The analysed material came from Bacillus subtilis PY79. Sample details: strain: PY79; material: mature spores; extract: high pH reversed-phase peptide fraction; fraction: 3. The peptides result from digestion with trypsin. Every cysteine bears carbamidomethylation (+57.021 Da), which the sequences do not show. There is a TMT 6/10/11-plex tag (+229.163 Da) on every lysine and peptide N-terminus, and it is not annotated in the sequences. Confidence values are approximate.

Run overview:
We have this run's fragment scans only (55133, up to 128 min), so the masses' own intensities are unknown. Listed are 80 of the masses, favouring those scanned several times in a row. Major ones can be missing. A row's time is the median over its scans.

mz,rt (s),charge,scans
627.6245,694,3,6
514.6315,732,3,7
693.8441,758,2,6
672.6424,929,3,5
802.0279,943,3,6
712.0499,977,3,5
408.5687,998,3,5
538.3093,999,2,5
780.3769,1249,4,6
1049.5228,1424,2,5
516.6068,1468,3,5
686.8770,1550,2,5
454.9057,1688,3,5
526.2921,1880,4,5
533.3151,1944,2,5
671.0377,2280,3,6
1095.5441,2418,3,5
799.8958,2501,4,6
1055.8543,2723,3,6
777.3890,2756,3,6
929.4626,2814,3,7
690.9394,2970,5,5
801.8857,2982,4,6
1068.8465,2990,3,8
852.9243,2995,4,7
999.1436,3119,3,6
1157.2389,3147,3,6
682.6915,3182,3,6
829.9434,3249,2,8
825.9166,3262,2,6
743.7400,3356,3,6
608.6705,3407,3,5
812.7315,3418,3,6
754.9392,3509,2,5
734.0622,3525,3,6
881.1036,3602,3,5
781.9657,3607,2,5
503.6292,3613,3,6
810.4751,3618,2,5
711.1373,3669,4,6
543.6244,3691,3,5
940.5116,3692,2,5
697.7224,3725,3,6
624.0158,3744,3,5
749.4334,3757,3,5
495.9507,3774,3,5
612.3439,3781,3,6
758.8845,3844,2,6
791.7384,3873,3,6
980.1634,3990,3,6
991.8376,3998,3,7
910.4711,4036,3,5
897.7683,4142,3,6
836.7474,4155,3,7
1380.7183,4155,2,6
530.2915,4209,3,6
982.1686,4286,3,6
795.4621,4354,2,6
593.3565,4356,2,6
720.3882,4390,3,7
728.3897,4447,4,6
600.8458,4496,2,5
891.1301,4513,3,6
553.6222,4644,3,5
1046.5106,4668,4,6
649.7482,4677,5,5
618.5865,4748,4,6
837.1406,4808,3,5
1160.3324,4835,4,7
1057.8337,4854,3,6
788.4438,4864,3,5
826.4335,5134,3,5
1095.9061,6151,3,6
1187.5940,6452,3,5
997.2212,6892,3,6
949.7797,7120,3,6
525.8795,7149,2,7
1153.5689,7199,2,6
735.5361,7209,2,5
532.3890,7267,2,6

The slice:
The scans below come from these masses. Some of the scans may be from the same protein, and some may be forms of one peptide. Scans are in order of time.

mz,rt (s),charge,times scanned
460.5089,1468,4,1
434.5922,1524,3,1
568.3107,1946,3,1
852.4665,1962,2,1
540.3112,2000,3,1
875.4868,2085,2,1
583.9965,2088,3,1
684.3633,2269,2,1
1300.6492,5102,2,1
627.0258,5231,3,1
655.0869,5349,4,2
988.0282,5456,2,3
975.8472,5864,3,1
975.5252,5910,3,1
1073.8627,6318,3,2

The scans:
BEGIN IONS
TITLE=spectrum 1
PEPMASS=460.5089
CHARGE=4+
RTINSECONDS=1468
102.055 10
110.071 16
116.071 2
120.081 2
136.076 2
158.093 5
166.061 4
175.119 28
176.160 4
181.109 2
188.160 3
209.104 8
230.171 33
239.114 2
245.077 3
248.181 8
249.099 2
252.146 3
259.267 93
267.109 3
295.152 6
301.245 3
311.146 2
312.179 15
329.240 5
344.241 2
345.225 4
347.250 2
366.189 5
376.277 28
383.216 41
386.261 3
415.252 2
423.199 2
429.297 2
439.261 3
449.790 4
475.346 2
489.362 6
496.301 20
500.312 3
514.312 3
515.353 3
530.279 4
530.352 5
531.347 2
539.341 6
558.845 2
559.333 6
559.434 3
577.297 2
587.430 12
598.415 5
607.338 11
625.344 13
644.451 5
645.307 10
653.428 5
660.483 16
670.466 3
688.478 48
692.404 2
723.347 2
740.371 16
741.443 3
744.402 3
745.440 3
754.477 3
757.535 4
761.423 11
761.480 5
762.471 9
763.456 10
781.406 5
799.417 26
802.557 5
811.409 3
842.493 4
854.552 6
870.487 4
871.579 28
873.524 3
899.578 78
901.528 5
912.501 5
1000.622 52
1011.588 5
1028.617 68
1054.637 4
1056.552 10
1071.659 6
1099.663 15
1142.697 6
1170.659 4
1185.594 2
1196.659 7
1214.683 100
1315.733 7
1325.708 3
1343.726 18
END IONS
Peptide: KTPNEADEIAHR (0.99)
From: DEAD-box ATP-dependent RNA helicase CshB (cshB, P54475)
Peak labels: E immonium at 102.055, H immonium at 110.071, y1-NH3 at 158.093, y1 at 175.119, internal-AH-CO at 181.109, internal-AH at 209.104, intact tag at 230.171, internal-DE at 245.077, y2-NH3 at 295.152, y2 at 312.179, y3-NH3 at 366.189, y3 at 383.216, y4 at 496.301, a1 at 559.434, b1 at 587.430, y5-H2O at 607.338, y5 at 625.344, a2 at 660.483, b2-H2O at 670.466, b2 at 688.478, y6-NH3 at 723.347, y6 at 740.371, a3 at 757.535, y7 at 811.409, a4 at 871.579, b4 at 899.578, a5 at 1000.622, b5-NH3 at 1011.588, b5 at 1028.617, a6 at 1071.659, b6 at 1099.663, b7 at 1214.683, a8 at 1315.733, b8-H2O at 1325.708, b8 at 1343.726

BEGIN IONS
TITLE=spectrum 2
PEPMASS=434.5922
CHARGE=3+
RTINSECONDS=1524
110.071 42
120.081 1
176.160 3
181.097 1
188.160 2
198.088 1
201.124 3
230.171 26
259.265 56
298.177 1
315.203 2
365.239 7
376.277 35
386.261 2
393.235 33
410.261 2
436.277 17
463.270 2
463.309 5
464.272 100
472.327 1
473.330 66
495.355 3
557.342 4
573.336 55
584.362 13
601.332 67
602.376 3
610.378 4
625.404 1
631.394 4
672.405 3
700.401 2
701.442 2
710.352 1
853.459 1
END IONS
Peptide: YAHVEPK (0.99)
From: DEAD-box ATP-dependent RNA helicase CshB (cshB, P54475)
Peak labels: H immonium at 110.071, intact tag at 230.171, a1 at 365.239, y1 at 376.277, b1 at 393.235, a2 at 436.277, b2 at 464.272, y2 at 473.330, a3 at 573.336, y3-H2O at 584.362, b3 at 601.332, y3 at 602.376, a4 at 672.405, b4 at 700.401, y4 at 701.442

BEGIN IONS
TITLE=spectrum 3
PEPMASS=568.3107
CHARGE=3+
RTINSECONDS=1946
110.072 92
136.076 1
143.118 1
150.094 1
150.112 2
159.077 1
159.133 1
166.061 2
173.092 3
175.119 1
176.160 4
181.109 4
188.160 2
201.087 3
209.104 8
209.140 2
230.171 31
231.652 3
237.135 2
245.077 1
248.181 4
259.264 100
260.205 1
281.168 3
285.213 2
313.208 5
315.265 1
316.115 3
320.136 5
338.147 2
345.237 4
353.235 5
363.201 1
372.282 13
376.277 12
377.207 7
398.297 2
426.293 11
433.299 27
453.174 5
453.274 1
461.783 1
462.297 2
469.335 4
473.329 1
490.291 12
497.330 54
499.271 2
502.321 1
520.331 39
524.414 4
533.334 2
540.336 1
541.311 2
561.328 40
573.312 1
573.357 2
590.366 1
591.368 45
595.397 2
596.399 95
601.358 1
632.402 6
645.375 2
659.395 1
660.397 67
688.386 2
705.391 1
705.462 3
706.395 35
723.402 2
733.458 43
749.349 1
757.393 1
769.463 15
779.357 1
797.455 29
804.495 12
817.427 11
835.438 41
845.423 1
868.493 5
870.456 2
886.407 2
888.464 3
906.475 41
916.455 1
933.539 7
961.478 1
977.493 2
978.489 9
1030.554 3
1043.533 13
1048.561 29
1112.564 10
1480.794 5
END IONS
Peptide: M[Oxidation]IAVHAEDASGK (0.99)
From: Peptide deformylase 2 (defB, Q45495)
Peak labels: H immonium at 110.072, internal-AS at 159.077, internal-AE-CO at 173.092, internal-HA-CO at 181.109, internal-AE at 201.087, internal-HA at 209.104, internal-VH-CO at 209.140, intact tag at 230.171, internal-VH at 237.135, internal-ED at 245.077, internal-AED at 316.115, internal-HAE-H2O at 320.136, internal-HAE at 338.147, y1 at 376.277, b1 at 377.207, b2-CH4SO at 426.293, y2 at 433.299, internal-HAED at 453.174, a2 at 462.297, b2 at 490.291, b3-CH4SO at 497.330, b7++ at 499.271, y3-H2O at 502.321, y3 at 520.331, a3 at 533.334, b3 at 561.328, y4-H2O at 573.357, y4 at 591.368, b4-CH4SO at 596.399, a4 at 632.402, b4 at 660.397, y5-H2O at 688.386, y5 at 706.395, b5-CH4SO at 733.458, a5 at 769.463, b5 at 797.455, b6-CH4SO at 804.495, y6-H2O at 817.427, y6 at 835.438, b6 at 868.493, y7-H2O at 888.464, y7 at 906.475, b7-CH4SO at 933.539, y8 at 1043.533, b8-CH4SO at 1048.561, b8 at 1112.564

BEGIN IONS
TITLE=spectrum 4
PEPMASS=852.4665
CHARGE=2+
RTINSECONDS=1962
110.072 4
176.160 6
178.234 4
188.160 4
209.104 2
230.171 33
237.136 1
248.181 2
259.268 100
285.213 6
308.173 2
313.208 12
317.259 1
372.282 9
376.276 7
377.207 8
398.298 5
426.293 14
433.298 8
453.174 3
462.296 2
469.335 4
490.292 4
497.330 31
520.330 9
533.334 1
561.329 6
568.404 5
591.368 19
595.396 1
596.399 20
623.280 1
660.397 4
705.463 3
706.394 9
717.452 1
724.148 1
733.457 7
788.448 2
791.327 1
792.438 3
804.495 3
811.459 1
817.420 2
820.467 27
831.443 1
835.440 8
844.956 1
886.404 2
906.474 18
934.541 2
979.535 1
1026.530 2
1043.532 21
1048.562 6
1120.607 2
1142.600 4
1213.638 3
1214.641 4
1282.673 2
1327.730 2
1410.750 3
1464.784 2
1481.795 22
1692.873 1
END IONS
Peptide: M[Oxidation]IAVHAEDASGK at M+1 (0.99)
From: Peptide deformylase 2 (defB, Q45495)
Peak labels: H immonium at 110.072, intact tag at 230.171, internal-AVH at 308.173, y1 at 376.276, b1 at 377.207, b2-CH4SO at 426.293, y2 at 433.298, internal-HAED at 453.174, a2 at 462.296, b2 at 490.292, b3-CH4SO at 497.330, y3 at 520.330, a3 at 533.334, b3 at 561.329, y4 at 591.368, b4-CH4SO at 596.399, b4 at 660.397, y5 at 706.394, b5-CH4SO at 733.457, b6-CH4SO at 804.495, y6-H2O at 817.420, y6 at 835.440, y7 at 906.474, b7-H2O at 979.535, y8 at 1043.532, b8-CH4SO at 1048.562, y9 at 1142.600, y10 at 1213.638, y10 isotope at 1214.641

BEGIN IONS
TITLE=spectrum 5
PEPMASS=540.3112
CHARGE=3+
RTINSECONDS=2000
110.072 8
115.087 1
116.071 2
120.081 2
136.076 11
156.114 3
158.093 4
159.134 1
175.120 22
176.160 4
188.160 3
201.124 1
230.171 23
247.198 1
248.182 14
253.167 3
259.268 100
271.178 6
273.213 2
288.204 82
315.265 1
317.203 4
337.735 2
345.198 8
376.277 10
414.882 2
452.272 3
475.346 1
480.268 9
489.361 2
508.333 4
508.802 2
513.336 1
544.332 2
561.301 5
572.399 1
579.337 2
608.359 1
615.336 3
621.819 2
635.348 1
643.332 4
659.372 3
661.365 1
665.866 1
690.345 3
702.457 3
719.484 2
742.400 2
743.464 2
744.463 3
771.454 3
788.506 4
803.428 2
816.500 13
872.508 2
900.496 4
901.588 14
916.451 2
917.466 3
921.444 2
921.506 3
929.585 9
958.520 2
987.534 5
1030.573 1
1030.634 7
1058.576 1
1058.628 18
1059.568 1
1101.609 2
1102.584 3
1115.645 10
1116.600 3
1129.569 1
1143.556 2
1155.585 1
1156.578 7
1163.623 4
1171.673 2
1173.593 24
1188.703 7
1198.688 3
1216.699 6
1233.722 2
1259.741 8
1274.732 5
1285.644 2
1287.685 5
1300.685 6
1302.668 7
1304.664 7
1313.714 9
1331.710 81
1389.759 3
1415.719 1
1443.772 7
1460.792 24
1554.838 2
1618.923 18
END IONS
Peptide: DKNLEGTDIR (0.99)
From: DNA topoisomerase 4 subunit B (parE, Q59192)
Peak labels: y1-NH3 at 158.093, y1 at 175.120, intact tag at 230.171, y2-NH3 at 271.178, y2 at 288.204, a1 at 317.203, b1 at 345.198, y5 at 561.301, y6 at 690.345, b2 at 702.457, a3 at 788.506, y7 at 803.428, b3 at 816.500, a4 at 901.588, y8 at 917.466, b4 at 929.585, a5 at 1030.634, b5 at 1058.628, b6 at 1115.645, a7 at 1188.703, b7-H2O at 1198.688, b7 at 1216.699, y9 at 1274.732, b8-H2O at 1313.714, precursor at 1618.923

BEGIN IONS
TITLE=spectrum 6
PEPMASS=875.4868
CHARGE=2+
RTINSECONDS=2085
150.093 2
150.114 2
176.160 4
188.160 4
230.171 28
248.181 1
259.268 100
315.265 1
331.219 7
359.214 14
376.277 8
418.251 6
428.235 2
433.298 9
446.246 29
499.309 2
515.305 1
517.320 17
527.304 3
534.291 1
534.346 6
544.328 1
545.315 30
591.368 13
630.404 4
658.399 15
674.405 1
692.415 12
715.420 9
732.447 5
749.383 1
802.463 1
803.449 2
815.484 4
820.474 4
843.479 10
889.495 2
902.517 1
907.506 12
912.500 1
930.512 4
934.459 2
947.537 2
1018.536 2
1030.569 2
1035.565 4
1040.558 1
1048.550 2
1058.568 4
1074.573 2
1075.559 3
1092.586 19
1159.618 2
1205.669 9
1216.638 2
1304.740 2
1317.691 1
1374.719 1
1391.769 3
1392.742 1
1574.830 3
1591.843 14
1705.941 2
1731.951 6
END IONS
Peptide: ESVIGQSQTGTGK (0.90)
From: DEAD-box ATP-dependent RNA helicase CshB (cshB, P54475)
Peak labels: intact tag at 230.171, a1 at 331.219, b1 at 359.214, y1 at 376.277, a2 at 418.251, b2-H2O at 428.235, y2 at 433.298, b2 at 446.246, a3 at 517.320, b3-H2O at 527.304, y3 at 534.346, b3 at 545.315, y4 at 591.368, a4 at 630.404, b4 at 658.399, y5-H2O at 674.405, y5 at 692.415, b5 at 715.420, y6-H2O at 802.463, y6-NH3 at 803.449, a6 at 815.484, y6 at 820.474, b6 at 843.479, y7-H2O at 889.495, a7 at 902.517, y7 at 907.506, b7-H2O at 912.500, b7 at 930.512, y8-NH3 at 1018.536, a8 at 1030.569, y8 at 1035.565, b8-H2O at 1040.558, b8 at 1058.568, y9-H2O at 1074.573, y9-NH3 at 1075.559, y9 at 1092.586, b9 at 1159.618, y10 at 1205.669, b10 at 1216.638, y11 at 1304.740, b11 at 1317.691, b12 at 1374.719, y12 at 1391.769

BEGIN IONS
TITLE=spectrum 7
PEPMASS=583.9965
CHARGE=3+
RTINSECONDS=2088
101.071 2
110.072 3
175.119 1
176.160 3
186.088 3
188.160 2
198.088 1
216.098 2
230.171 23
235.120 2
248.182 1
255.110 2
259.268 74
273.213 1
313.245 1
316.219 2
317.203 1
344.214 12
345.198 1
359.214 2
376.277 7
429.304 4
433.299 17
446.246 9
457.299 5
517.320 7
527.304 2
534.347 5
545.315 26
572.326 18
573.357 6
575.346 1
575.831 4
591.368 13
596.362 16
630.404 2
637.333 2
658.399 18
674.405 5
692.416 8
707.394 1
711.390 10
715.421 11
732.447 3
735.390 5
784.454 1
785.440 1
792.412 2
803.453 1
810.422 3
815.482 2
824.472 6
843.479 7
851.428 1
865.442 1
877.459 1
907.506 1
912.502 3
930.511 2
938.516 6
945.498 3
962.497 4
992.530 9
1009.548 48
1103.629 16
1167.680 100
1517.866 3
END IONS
Same neutral mass as scan 6, at another charge and at about the same time. Recurring here: scan 6's b6, b7, y1, y2, y3, y4, y5 and y7.
Peptide: ESVIGQSQTGTGK (0.99)
From: DEAD-box ATP-dependent RNA helicase CshB (cshB, P54475)
Peak labels: Q immonium at 101.071, internal-GTG-H2O at 198.088, internal-GTG at 216.098, intact tag at 230.171, b1 at 359.214, y1 at 376.277, y2 at 433.299, b2 at 446.246, a3 at 517.320, b3-H2O at 527.304, y3 at 534.347, b3 at 545.315, y4-H2O at 573.357, y4 at 591.368, a4 at 630.404, b4 at 658.399, y5-H2O at 674.405, y5 at 692.416, b5 at 715.421, y6-NH3 at 803.453, a6 at 815.482, b6 at 843.479, y7 at 907.506, b7-H2O at 912.502, b7 at 930.511

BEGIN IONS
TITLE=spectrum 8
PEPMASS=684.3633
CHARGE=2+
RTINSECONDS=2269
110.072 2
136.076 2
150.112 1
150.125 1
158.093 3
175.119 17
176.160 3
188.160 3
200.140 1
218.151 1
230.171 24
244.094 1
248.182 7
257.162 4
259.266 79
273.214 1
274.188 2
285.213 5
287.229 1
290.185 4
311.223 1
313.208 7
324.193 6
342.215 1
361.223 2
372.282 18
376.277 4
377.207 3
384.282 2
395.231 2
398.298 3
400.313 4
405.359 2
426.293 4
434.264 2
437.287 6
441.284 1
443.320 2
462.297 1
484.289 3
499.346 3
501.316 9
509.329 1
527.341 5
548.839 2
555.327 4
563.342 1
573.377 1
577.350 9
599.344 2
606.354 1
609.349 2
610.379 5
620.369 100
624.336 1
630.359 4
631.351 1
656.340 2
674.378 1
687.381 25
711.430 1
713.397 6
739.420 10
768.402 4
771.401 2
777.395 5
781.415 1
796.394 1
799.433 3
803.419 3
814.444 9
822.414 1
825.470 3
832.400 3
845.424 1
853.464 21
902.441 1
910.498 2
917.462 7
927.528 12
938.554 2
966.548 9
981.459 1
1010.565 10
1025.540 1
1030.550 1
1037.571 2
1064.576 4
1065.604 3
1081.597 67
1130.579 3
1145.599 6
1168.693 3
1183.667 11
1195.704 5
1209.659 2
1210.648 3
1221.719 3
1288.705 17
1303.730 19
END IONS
Peptide: M[Oxidation]ITM[Oxidation]ENIVR (0.90)
From: Peptide deformylase 2 (defB, Q45495)
Peak labels: y1-NH3 at 158.093, y1 at 175.119, intact tag at 230.171, y2-NH3 at 257.162, y2 at 274.188, b1 at 377.207, b2-CH4SO at 426.293, a2 at 462.297, y4-NH3 at 484.289, y4 at 501.316, b3-CH4SO at 527.341, a3 at 563.342, y5 at 630.359, b4-CH4SO at 674.378, y6-CH4SO at 713.397, y6 at 777.395, b5-CH4SO at 803.419, y7-CH4SO at 814.444, b6-CH4SO at 917.462, y8-CH4SO at 927.528, b6 at 981.459, b7-CH4SO at 1030.550

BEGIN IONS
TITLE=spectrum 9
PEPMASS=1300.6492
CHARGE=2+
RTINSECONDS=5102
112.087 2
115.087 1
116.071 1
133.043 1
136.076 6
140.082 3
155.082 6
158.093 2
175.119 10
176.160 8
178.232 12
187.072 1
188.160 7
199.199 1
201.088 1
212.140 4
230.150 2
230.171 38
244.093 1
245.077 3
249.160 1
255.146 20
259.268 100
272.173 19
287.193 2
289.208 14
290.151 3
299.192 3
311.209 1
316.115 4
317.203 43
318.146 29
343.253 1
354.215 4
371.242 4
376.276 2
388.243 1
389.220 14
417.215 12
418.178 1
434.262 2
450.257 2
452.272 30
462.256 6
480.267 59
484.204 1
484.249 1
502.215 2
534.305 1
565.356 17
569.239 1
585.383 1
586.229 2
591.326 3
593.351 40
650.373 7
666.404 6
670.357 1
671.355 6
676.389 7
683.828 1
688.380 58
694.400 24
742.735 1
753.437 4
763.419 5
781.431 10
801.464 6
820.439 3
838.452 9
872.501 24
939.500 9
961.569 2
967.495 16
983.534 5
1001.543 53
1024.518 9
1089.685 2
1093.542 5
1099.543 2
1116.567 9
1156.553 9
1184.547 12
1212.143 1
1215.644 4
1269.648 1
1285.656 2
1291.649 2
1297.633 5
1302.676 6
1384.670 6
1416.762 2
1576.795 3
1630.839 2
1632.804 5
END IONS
Peptide: SYLTSGEGCLSVDEAIPGYVPR at M+1 (0.99)
From: Peptide deformylase 2 (defB, Q45495)
Peak labels: R-NH3 immonium at 112.087, C(cam) immonium at 133.043, Y immonium at 136.076, internal-PG at 155.082, y1-NH3 at 158.093, y1 at 175.119, internal-GE at 187.072, internal-EA at 201.088, intact tag at 230.171, internal-GEG at 244.093, internal-DE at 245.077, y2-NH3 at 255.146, y2 at 272.173, a1 at 289.208, internal-DEA at 316.115, b1 at 317.203, internal-PGY at 318.146, y3-NH3 at 354.215, y3 at 371.242, internal-PGYV at 417.215, internal-GCLS at 418.178, a2 at 452.272, b2-H2O at 462.256, b2 at 480.267, y4 at 534.305, a3 at 565.356, y5 at 591.326, b3 at 593.351, a4 at 666.404, y6-NH3 at 671.355, b4-H2O at 676.389, y6 at 688.380, b4 at 694.400, a5 at 753.437, b5-H2O at 763.419, b5 at 781.431, y7 at 801.464, b6-H2O at 820.439, b6 at 838.452, y8 at 872.501, a7 at 939.500, b7 at 967.495, y9-H2O at 983.534, y9 at 1001.543, b8 at 1024.518, y10-NH3 at 1099.543, y10 at 1116.567, a9 at 1156.553, b9 at 1184.547, y11 at 1215.644, y12-NH3 at 1285.656, precursor-NH3++ at 1291.649, b10 at 1297.633, y12 at 1302.676, b11 at 1384.670, y15 at 1632.804

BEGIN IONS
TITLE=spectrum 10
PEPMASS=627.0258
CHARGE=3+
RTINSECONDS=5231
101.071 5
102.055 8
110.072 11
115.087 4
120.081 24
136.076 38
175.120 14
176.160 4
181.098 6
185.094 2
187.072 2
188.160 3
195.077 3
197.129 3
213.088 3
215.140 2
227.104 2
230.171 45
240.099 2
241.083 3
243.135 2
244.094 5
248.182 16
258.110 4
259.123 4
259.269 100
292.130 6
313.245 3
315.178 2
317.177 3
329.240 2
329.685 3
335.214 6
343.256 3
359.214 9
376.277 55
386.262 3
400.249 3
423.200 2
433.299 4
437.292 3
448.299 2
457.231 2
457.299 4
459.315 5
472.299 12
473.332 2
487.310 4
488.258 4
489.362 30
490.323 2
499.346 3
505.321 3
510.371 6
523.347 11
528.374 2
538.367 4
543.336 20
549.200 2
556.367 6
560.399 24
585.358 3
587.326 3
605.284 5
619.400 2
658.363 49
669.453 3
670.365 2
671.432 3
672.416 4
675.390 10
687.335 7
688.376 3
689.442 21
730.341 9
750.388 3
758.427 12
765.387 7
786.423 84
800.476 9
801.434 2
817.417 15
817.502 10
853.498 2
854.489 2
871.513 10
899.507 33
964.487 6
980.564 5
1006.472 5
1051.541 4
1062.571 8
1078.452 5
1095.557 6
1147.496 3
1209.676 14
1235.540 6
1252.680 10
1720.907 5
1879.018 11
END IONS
Peptide: ELAN[Deamidated]QIYQEALK (0.99)
From: DEAD-box ATP-dependent RNA helicase CshB (cshB, P54475)
Peak labels: Q immonium at 101.071, E immonium at 102.055, Y immonium at 136.076, internal-AN[Deamidated] at 187.072, intact tag at 230.171, internal-QE-H2O at 240.099, internal-N[Deamidated]Q at 244.094, internal-QE at 258.110, internal-YQ at 292.130, b1 at 359.214, y1 at 376.277, y5-H2O++ at 400.249, b2 at 472.299, y2 at 489.362, b3 at 543.336, y3 at 560.399, b4 at 658.363, y4-H2O at 671.432, y4-NH3 at 672.416, y4 at 689.442, a5 at 758.427, b5 at 786.423, y5-NH3 at 800.476, y5 at 817.502, a6 at 871.513, b6 at 899.507, y6 at 980.564, b7 at 1062.571

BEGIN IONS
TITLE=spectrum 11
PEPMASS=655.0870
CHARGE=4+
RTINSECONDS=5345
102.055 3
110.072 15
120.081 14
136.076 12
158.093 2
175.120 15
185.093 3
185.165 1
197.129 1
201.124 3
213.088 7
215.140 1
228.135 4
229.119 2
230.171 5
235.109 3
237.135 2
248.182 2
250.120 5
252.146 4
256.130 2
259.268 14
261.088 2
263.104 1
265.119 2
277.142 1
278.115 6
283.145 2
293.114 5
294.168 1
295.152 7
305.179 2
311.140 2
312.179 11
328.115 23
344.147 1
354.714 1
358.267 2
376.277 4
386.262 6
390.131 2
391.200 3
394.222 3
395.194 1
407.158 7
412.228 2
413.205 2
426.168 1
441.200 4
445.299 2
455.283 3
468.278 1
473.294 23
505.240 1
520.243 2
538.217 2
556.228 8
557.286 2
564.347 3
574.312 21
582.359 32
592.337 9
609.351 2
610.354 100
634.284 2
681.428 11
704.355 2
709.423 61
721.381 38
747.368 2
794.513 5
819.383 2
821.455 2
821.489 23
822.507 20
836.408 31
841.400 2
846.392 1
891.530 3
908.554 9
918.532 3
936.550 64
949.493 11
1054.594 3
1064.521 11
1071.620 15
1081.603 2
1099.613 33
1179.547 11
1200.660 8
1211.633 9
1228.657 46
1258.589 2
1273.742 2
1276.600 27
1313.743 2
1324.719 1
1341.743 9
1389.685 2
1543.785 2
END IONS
Peptide: GVSHVINYELPDDLDFYVHR (0.99)
From: DEAD-box ATP-dependent RNA helicase CshB (cshB, P54475)
Peak labels: E immonium at 102.055, H immonium at 110.072, F immonium at 120.081, Y immonium at 136.076, y1-NH3 at 158.093, y1 at 175.120, internal-PD-CO at 185.093, internal-DL-CO at 201.124, internal-PD at 213.088, internal-IN at 228.135, internal-DL at 229.119, intact tag at 230.171, internal-DF-CO at 235.109, internal-HV at 237.135, internal-NY-CO at 250.120, internal-DF at 263.104, internal-YE-CO at 265.119, internal-NY at 278.115, internal-FY-CO at 283.145, internal-YE at 293.114, y2-H2O at 294.168, y2-NH3 at 295.152, internal-FY at 311.140, y2 at 312.179, internal-PDD at 328.115, internal-DDL at 344.147, a2 at 358.267, b2 at 386.262, internal-INY at 391.200, y3-NH3 at 394.222, internal-NYE at 407.158, internal-DFY at 426.168, internal-LPDD at 441.200, a3 at 445.299, b3-H2O at 455.283, b3 at 473.294, internal-INYE at 520.243, internal-PDDLD at 556.228, y4-NH3 at 557.286, y4 at 574.312, a4 at 582.359, b4-H2O at 592.337, b4 at 610.354, a5 at 681.428, y5-NH3 at 704.355, b5 at 709.423, y5 at 721.381, a6 at 794.513, y6-NH3 at 819.383, b6 at 822.507, y6 at 836.408, y13++ at 841.400, a7 at 908.554, b7-H2O at 918.532, b7 at 936.550, y7 at 949.493, y8 at 1064.521, a8 at 1071.620, b8-H2O at 1081.603, b8 at 1099.613, y9 at 1179.547, a9 at 1200.660, b9-NH3 at 1211.633, b9 at 1228.657, y10-H2O at 1258.589, y10 at 1276.600, a10 at 1313.743, b10-NH3 at 1324.719, b10 at 1341.743, y11 at 1389.685

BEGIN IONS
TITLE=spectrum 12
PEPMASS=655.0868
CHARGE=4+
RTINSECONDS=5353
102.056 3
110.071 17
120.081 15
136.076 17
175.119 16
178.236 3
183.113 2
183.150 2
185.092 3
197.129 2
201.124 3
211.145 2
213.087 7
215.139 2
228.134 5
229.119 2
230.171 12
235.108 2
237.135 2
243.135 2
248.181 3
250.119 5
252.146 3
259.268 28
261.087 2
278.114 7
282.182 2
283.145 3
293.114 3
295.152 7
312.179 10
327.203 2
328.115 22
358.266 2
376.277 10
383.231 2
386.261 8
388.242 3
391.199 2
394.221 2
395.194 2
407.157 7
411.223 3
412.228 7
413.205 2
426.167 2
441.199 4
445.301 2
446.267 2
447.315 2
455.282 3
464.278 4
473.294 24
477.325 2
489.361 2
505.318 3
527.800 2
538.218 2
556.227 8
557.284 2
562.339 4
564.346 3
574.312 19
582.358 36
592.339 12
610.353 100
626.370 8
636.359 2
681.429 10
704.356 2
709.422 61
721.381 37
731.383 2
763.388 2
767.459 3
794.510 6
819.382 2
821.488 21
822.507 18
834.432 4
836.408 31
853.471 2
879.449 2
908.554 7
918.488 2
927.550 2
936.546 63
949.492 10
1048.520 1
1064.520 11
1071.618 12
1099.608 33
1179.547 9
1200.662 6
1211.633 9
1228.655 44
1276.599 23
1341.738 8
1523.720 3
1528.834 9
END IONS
Same precursor as scan 11 and at about the same time. Recurring here: scan 11's y2, y4, y5, y6, y7, y8, y9 and y10.
Peptide: GVSHVINYELPDDLDFYVHR (0.99)
From: DEAD-box ATP-dependent RNA helicase CshB (cshB, P54475)
Peak labels: E immonium at 102.056, H immonium at 110.071, F immonium at 120.081, Y immonium at 136.076, y1 at 175.119, internal-LP-CO at 183.150, internal-PD-CO at 185.092, internal-DL-CO at 201.124, internal-LP at 211.145, internal-PD at 213.087, internal-EL-CO at 215.139, internal-IN at 228.134, internal-DL at 229.119, intact tag at 230.171, internal-HV at 237.135, internal-EL at 243.135, internal-NY-CO at 250.119, internal-NY at 278.114, internal-YE at 293.114, y2-NH3 at 295.152, y2 at 312.179, internal-VIN at 327.203, internal-PDD at 328.115, a2 at 358.266, b2 at 386.261, internal-INY at 391.199, y3-NH3 at 394.221, internal-NYE at 407.157, internal-DFY at 426.167, internal-LPDD at 441.199, a3 at 445.301, b3-H2O at 455.282, b3 at 473.294, internal-PDDLD at 556.227, y4-NH3 at 557.284, y4 at 574.312, a4 at 582.358, b4-H2O at 592.339, b4 at 610.353, a5 at 681.429, y5-NH3 at 704.356, b5 at 709.422, y5 at 721.381, a6 at 794.510, y6-NH3 at 819.382, b6 at 822.507, y6 at 836.408, a7 at 908.554, b7 at 936.546, y7 at 949.492, y8 at 1064.520, a8 at 1071.618, b8 at 1099.608, y9 at 1179.547, a9 at 1200.662, b9-NH3 at 1211.633, b9 at 1228.655, y10 at 1276.599, b10 at 1341.738

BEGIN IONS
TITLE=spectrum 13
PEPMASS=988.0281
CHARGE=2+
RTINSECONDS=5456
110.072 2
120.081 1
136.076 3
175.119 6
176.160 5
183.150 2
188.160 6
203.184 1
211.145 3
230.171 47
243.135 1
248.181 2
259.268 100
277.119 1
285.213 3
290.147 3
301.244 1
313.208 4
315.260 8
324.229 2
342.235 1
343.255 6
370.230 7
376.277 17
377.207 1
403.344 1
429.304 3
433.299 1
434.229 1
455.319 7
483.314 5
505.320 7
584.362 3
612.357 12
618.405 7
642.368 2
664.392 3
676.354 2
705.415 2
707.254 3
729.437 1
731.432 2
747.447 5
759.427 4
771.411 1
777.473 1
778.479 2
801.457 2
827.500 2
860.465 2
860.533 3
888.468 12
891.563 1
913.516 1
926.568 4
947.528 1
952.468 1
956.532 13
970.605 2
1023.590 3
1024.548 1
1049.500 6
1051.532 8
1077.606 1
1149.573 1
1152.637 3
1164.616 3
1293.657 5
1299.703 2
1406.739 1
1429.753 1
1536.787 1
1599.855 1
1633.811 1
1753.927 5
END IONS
Peptide: M[Oxidation]GIEFEYLELEK (0.90)
From: DEAD-box ATP-dependent RNA helicase CshB (cshB, P54475)
Peak labels: F immonium at 120.081, Y immonium at 136.076, intact tag at 230.171, b2-CH4SO at 370.230, y1 at 376.277, b1 at 377.207, b2 at 434.229, b3-CH4SO at 483.314, y2 at 505.320, b4-CH4SO at 612.357, y3 at 618.405, b4 at 676.354, y4-H2O at 729.437, y4 at 747.447, b5-CH4SO at 759.427, y5 at 860.533, b6-CH4SO at 888.468, b6 at 952.468, y6 at 1023.590, b7-CH4SO at 1051.532, y7 at 1152.637, b8-CH4SO at 1164.616, b9-CH4SO at 1293.657, y8 at 1299.703, b10-CH4SO at 1406.739
Probably co-isolated: LPSDEYDVPLLITDR [z=2] - y1 at 175.119, y2 at 290.147, b4 at 642.368, b5 at 771.411, y7 at 827.500, y8 at 926.568, b7 at 1049.500

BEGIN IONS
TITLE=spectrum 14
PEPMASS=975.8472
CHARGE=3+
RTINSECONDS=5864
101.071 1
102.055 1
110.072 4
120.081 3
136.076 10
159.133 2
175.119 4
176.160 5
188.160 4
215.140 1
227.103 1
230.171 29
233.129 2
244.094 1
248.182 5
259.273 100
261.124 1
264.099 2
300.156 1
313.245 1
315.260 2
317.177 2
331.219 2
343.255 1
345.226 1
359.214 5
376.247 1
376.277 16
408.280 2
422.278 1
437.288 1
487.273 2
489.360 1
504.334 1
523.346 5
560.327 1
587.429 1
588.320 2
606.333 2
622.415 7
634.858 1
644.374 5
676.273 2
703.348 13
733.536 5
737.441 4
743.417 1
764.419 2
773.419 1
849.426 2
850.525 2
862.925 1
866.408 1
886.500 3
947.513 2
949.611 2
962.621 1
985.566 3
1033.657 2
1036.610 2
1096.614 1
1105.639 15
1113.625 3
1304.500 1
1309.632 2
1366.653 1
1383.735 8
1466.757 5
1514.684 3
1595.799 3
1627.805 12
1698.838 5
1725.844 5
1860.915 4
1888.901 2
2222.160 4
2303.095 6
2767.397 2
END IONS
Peptide: KQQFDYN[Deamidated]EDAIQVLEGLEAVR at M+1 (0.90)
From: DNA topoisomerase 4 subunit B (parE, Q59192)
Peak labels: Q immonium at 101.071, E immonium at 102.055, F immonium at 120.081, Y immonium at 136.076, y1 at 175.119, intact tag at 230.171, internal-DAI at 300.156, y3 at 345.226, b3++ at 422.278, b1 at 587.429, b6++ at 634.858, y6 at 644.374, y7 at 773.419, y8 at 886.500, y9 at 985.566, y10-NH3 at 1096.614, b5 at 1105.639, y10 at 1113.625, b7 at 1383.735, b9 at 1627.805, b10 at 1698.838

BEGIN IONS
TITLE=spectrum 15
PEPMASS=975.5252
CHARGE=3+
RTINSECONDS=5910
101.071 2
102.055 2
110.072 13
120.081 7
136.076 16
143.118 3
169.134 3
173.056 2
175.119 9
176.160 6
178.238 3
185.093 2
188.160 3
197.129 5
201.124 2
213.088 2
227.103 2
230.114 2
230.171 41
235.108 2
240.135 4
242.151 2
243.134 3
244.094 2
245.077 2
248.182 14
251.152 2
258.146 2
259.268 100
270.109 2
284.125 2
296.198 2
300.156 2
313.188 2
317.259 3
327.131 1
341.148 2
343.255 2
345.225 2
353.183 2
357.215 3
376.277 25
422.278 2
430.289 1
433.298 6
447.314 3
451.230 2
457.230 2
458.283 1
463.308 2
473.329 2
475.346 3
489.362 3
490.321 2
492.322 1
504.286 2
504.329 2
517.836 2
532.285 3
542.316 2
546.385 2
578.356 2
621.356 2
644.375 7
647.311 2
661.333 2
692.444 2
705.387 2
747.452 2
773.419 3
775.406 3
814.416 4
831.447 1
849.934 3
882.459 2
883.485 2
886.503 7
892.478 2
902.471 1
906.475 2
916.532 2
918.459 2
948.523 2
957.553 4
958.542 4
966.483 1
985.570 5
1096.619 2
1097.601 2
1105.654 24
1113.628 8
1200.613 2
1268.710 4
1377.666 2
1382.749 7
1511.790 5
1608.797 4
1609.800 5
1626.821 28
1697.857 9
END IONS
Peptide: KQQFDYNEDAIQVLEGLEAVR at M+1 (0.99)
From: DNA topoisomerase 4 subunit B (parE, Q59192)
Peak labels: Q immonium at 101.071, E immonium at 102.055, F immonium at 120.081, Y immonium at 136.076, y1 at 175.119, intact tag at 230.171, internal-DAI at 300.156, internal-AIQ at 313.188, y3 at 345.225, b3++ at 422.278, y6 at 644.375, y7 at 773.419, y8 at 886.503, y9 at 985.570, b5 at 1105.654, y10 at 1113.628, b6 at 1268.710, b7 at 1382.749, b8 at 1511.790, b9-H2O at 1608.797, b9-NH3 at 1609.800, b9 at 1626.821, b10 at 1697.857

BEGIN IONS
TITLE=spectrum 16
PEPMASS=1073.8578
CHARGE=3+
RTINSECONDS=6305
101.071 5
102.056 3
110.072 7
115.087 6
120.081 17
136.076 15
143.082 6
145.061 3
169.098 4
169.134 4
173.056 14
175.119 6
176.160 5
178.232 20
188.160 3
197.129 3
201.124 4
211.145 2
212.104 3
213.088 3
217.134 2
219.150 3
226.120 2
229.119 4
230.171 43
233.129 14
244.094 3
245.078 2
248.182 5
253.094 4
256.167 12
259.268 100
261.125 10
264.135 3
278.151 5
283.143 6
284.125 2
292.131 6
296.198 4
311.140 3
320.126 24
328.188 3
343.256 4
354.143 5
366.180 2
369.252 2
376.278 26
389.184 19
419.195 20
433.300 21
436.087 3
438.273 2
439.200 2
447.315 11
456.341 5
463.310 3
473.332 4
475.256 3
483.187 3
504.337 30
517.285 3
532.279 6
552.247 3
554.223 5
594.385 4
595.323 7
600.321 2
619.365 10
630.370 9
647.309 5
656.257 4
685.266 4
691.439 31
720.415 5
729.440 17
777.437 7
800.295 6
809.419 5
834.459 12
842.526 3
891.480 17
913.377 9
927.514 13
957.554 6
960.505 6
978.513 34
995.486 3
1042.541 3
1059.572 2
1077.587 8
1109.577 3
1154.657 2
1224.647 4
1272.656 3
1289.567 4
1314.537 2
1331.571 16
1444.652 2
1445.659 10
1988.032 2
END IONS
Peptide: AESLVIDEADLM[Oxidation]LDM[Oxidation]GFLADVDYIGSR (0.90)
From: DEAD-box ATP-dependent RNA helicase CshB (cshB, P54475)
Peak labels: E immonium at 102.056, F immonium at 120.081, Y immonium at 136.076, y1 at 175.119, intact tag at 230.171, b3 at 517.285, y5 at 595.323, b4 at 630.370, b5 at 729.440, y7 at 809.419, b6 at 842.526, b7 at 957.554, y9 at 995.486, b10 at 1272.656

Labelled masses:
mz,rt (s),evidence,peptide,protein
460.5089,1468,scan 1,KTPNEADEIAHR,cshB
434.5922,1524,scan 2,YAHVEPK,cshB
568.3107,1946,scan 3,M[Oxidation]IAVHAEDASGK,defB
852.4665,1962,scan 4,M[Oxidation]IAVHAEDASGK at M+1,defB
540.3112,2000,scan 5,DKNLEGTDIR,parE
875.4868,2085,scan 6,ESVIGQSQTGTGK,cshB
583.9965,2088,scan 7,ESVIGQSQTGTGK,cshB
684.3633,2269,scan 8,M[Oxidation]ITM[Oxidation]ENIVR,defB
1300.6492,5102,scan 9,SYLTSGEGCLSVDEAIPGYVPR at M+1,defB
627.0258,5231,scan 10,ELAN[Deamidated]QIYQEALK,cshB
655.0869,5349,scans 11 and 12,GVSHVINYELPDDLDFYVHR,cshB
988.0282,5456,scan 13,M[Oxidation]GIEFEYLELEK,cshB
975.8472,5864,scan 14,KQQFDYN[Deamidated]EDAIQVLEGLEAVR at M+1,parE
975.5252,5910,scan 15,KQQFDYNEDAIQVLEGLEAVR at M+1,parE
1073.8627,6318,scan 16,AESLVIDEADLM[Oxidation]LDM[Oxidation]GFLADVDYIGSR,cshB

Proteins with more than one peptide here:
- Scans 1, 2, 6, 7, 10, 11, 12, 13 and 16: 7 peptides of DEAD-box ATP-dependent RNA helicase CshB (cshB, P54475). These scans cover residues 42-54, 83-94, 150-176, 207-213, 313-332, 363-374 and 391-402 of its 438 residues.
- Scans 3, 4, 8 and 9: 3 peptides of Peptide deformylase 2 (defB, Q45495). These scans cover residues 1-9, 72-83 and 102-123 of its 184 residues.
- Scans 5, 14 and 15: 2 peptides of DNA topoisomerase 4 subunit B (parE, Q59192). These scans cover residues 4-24 and 308-317 of its 655 residues.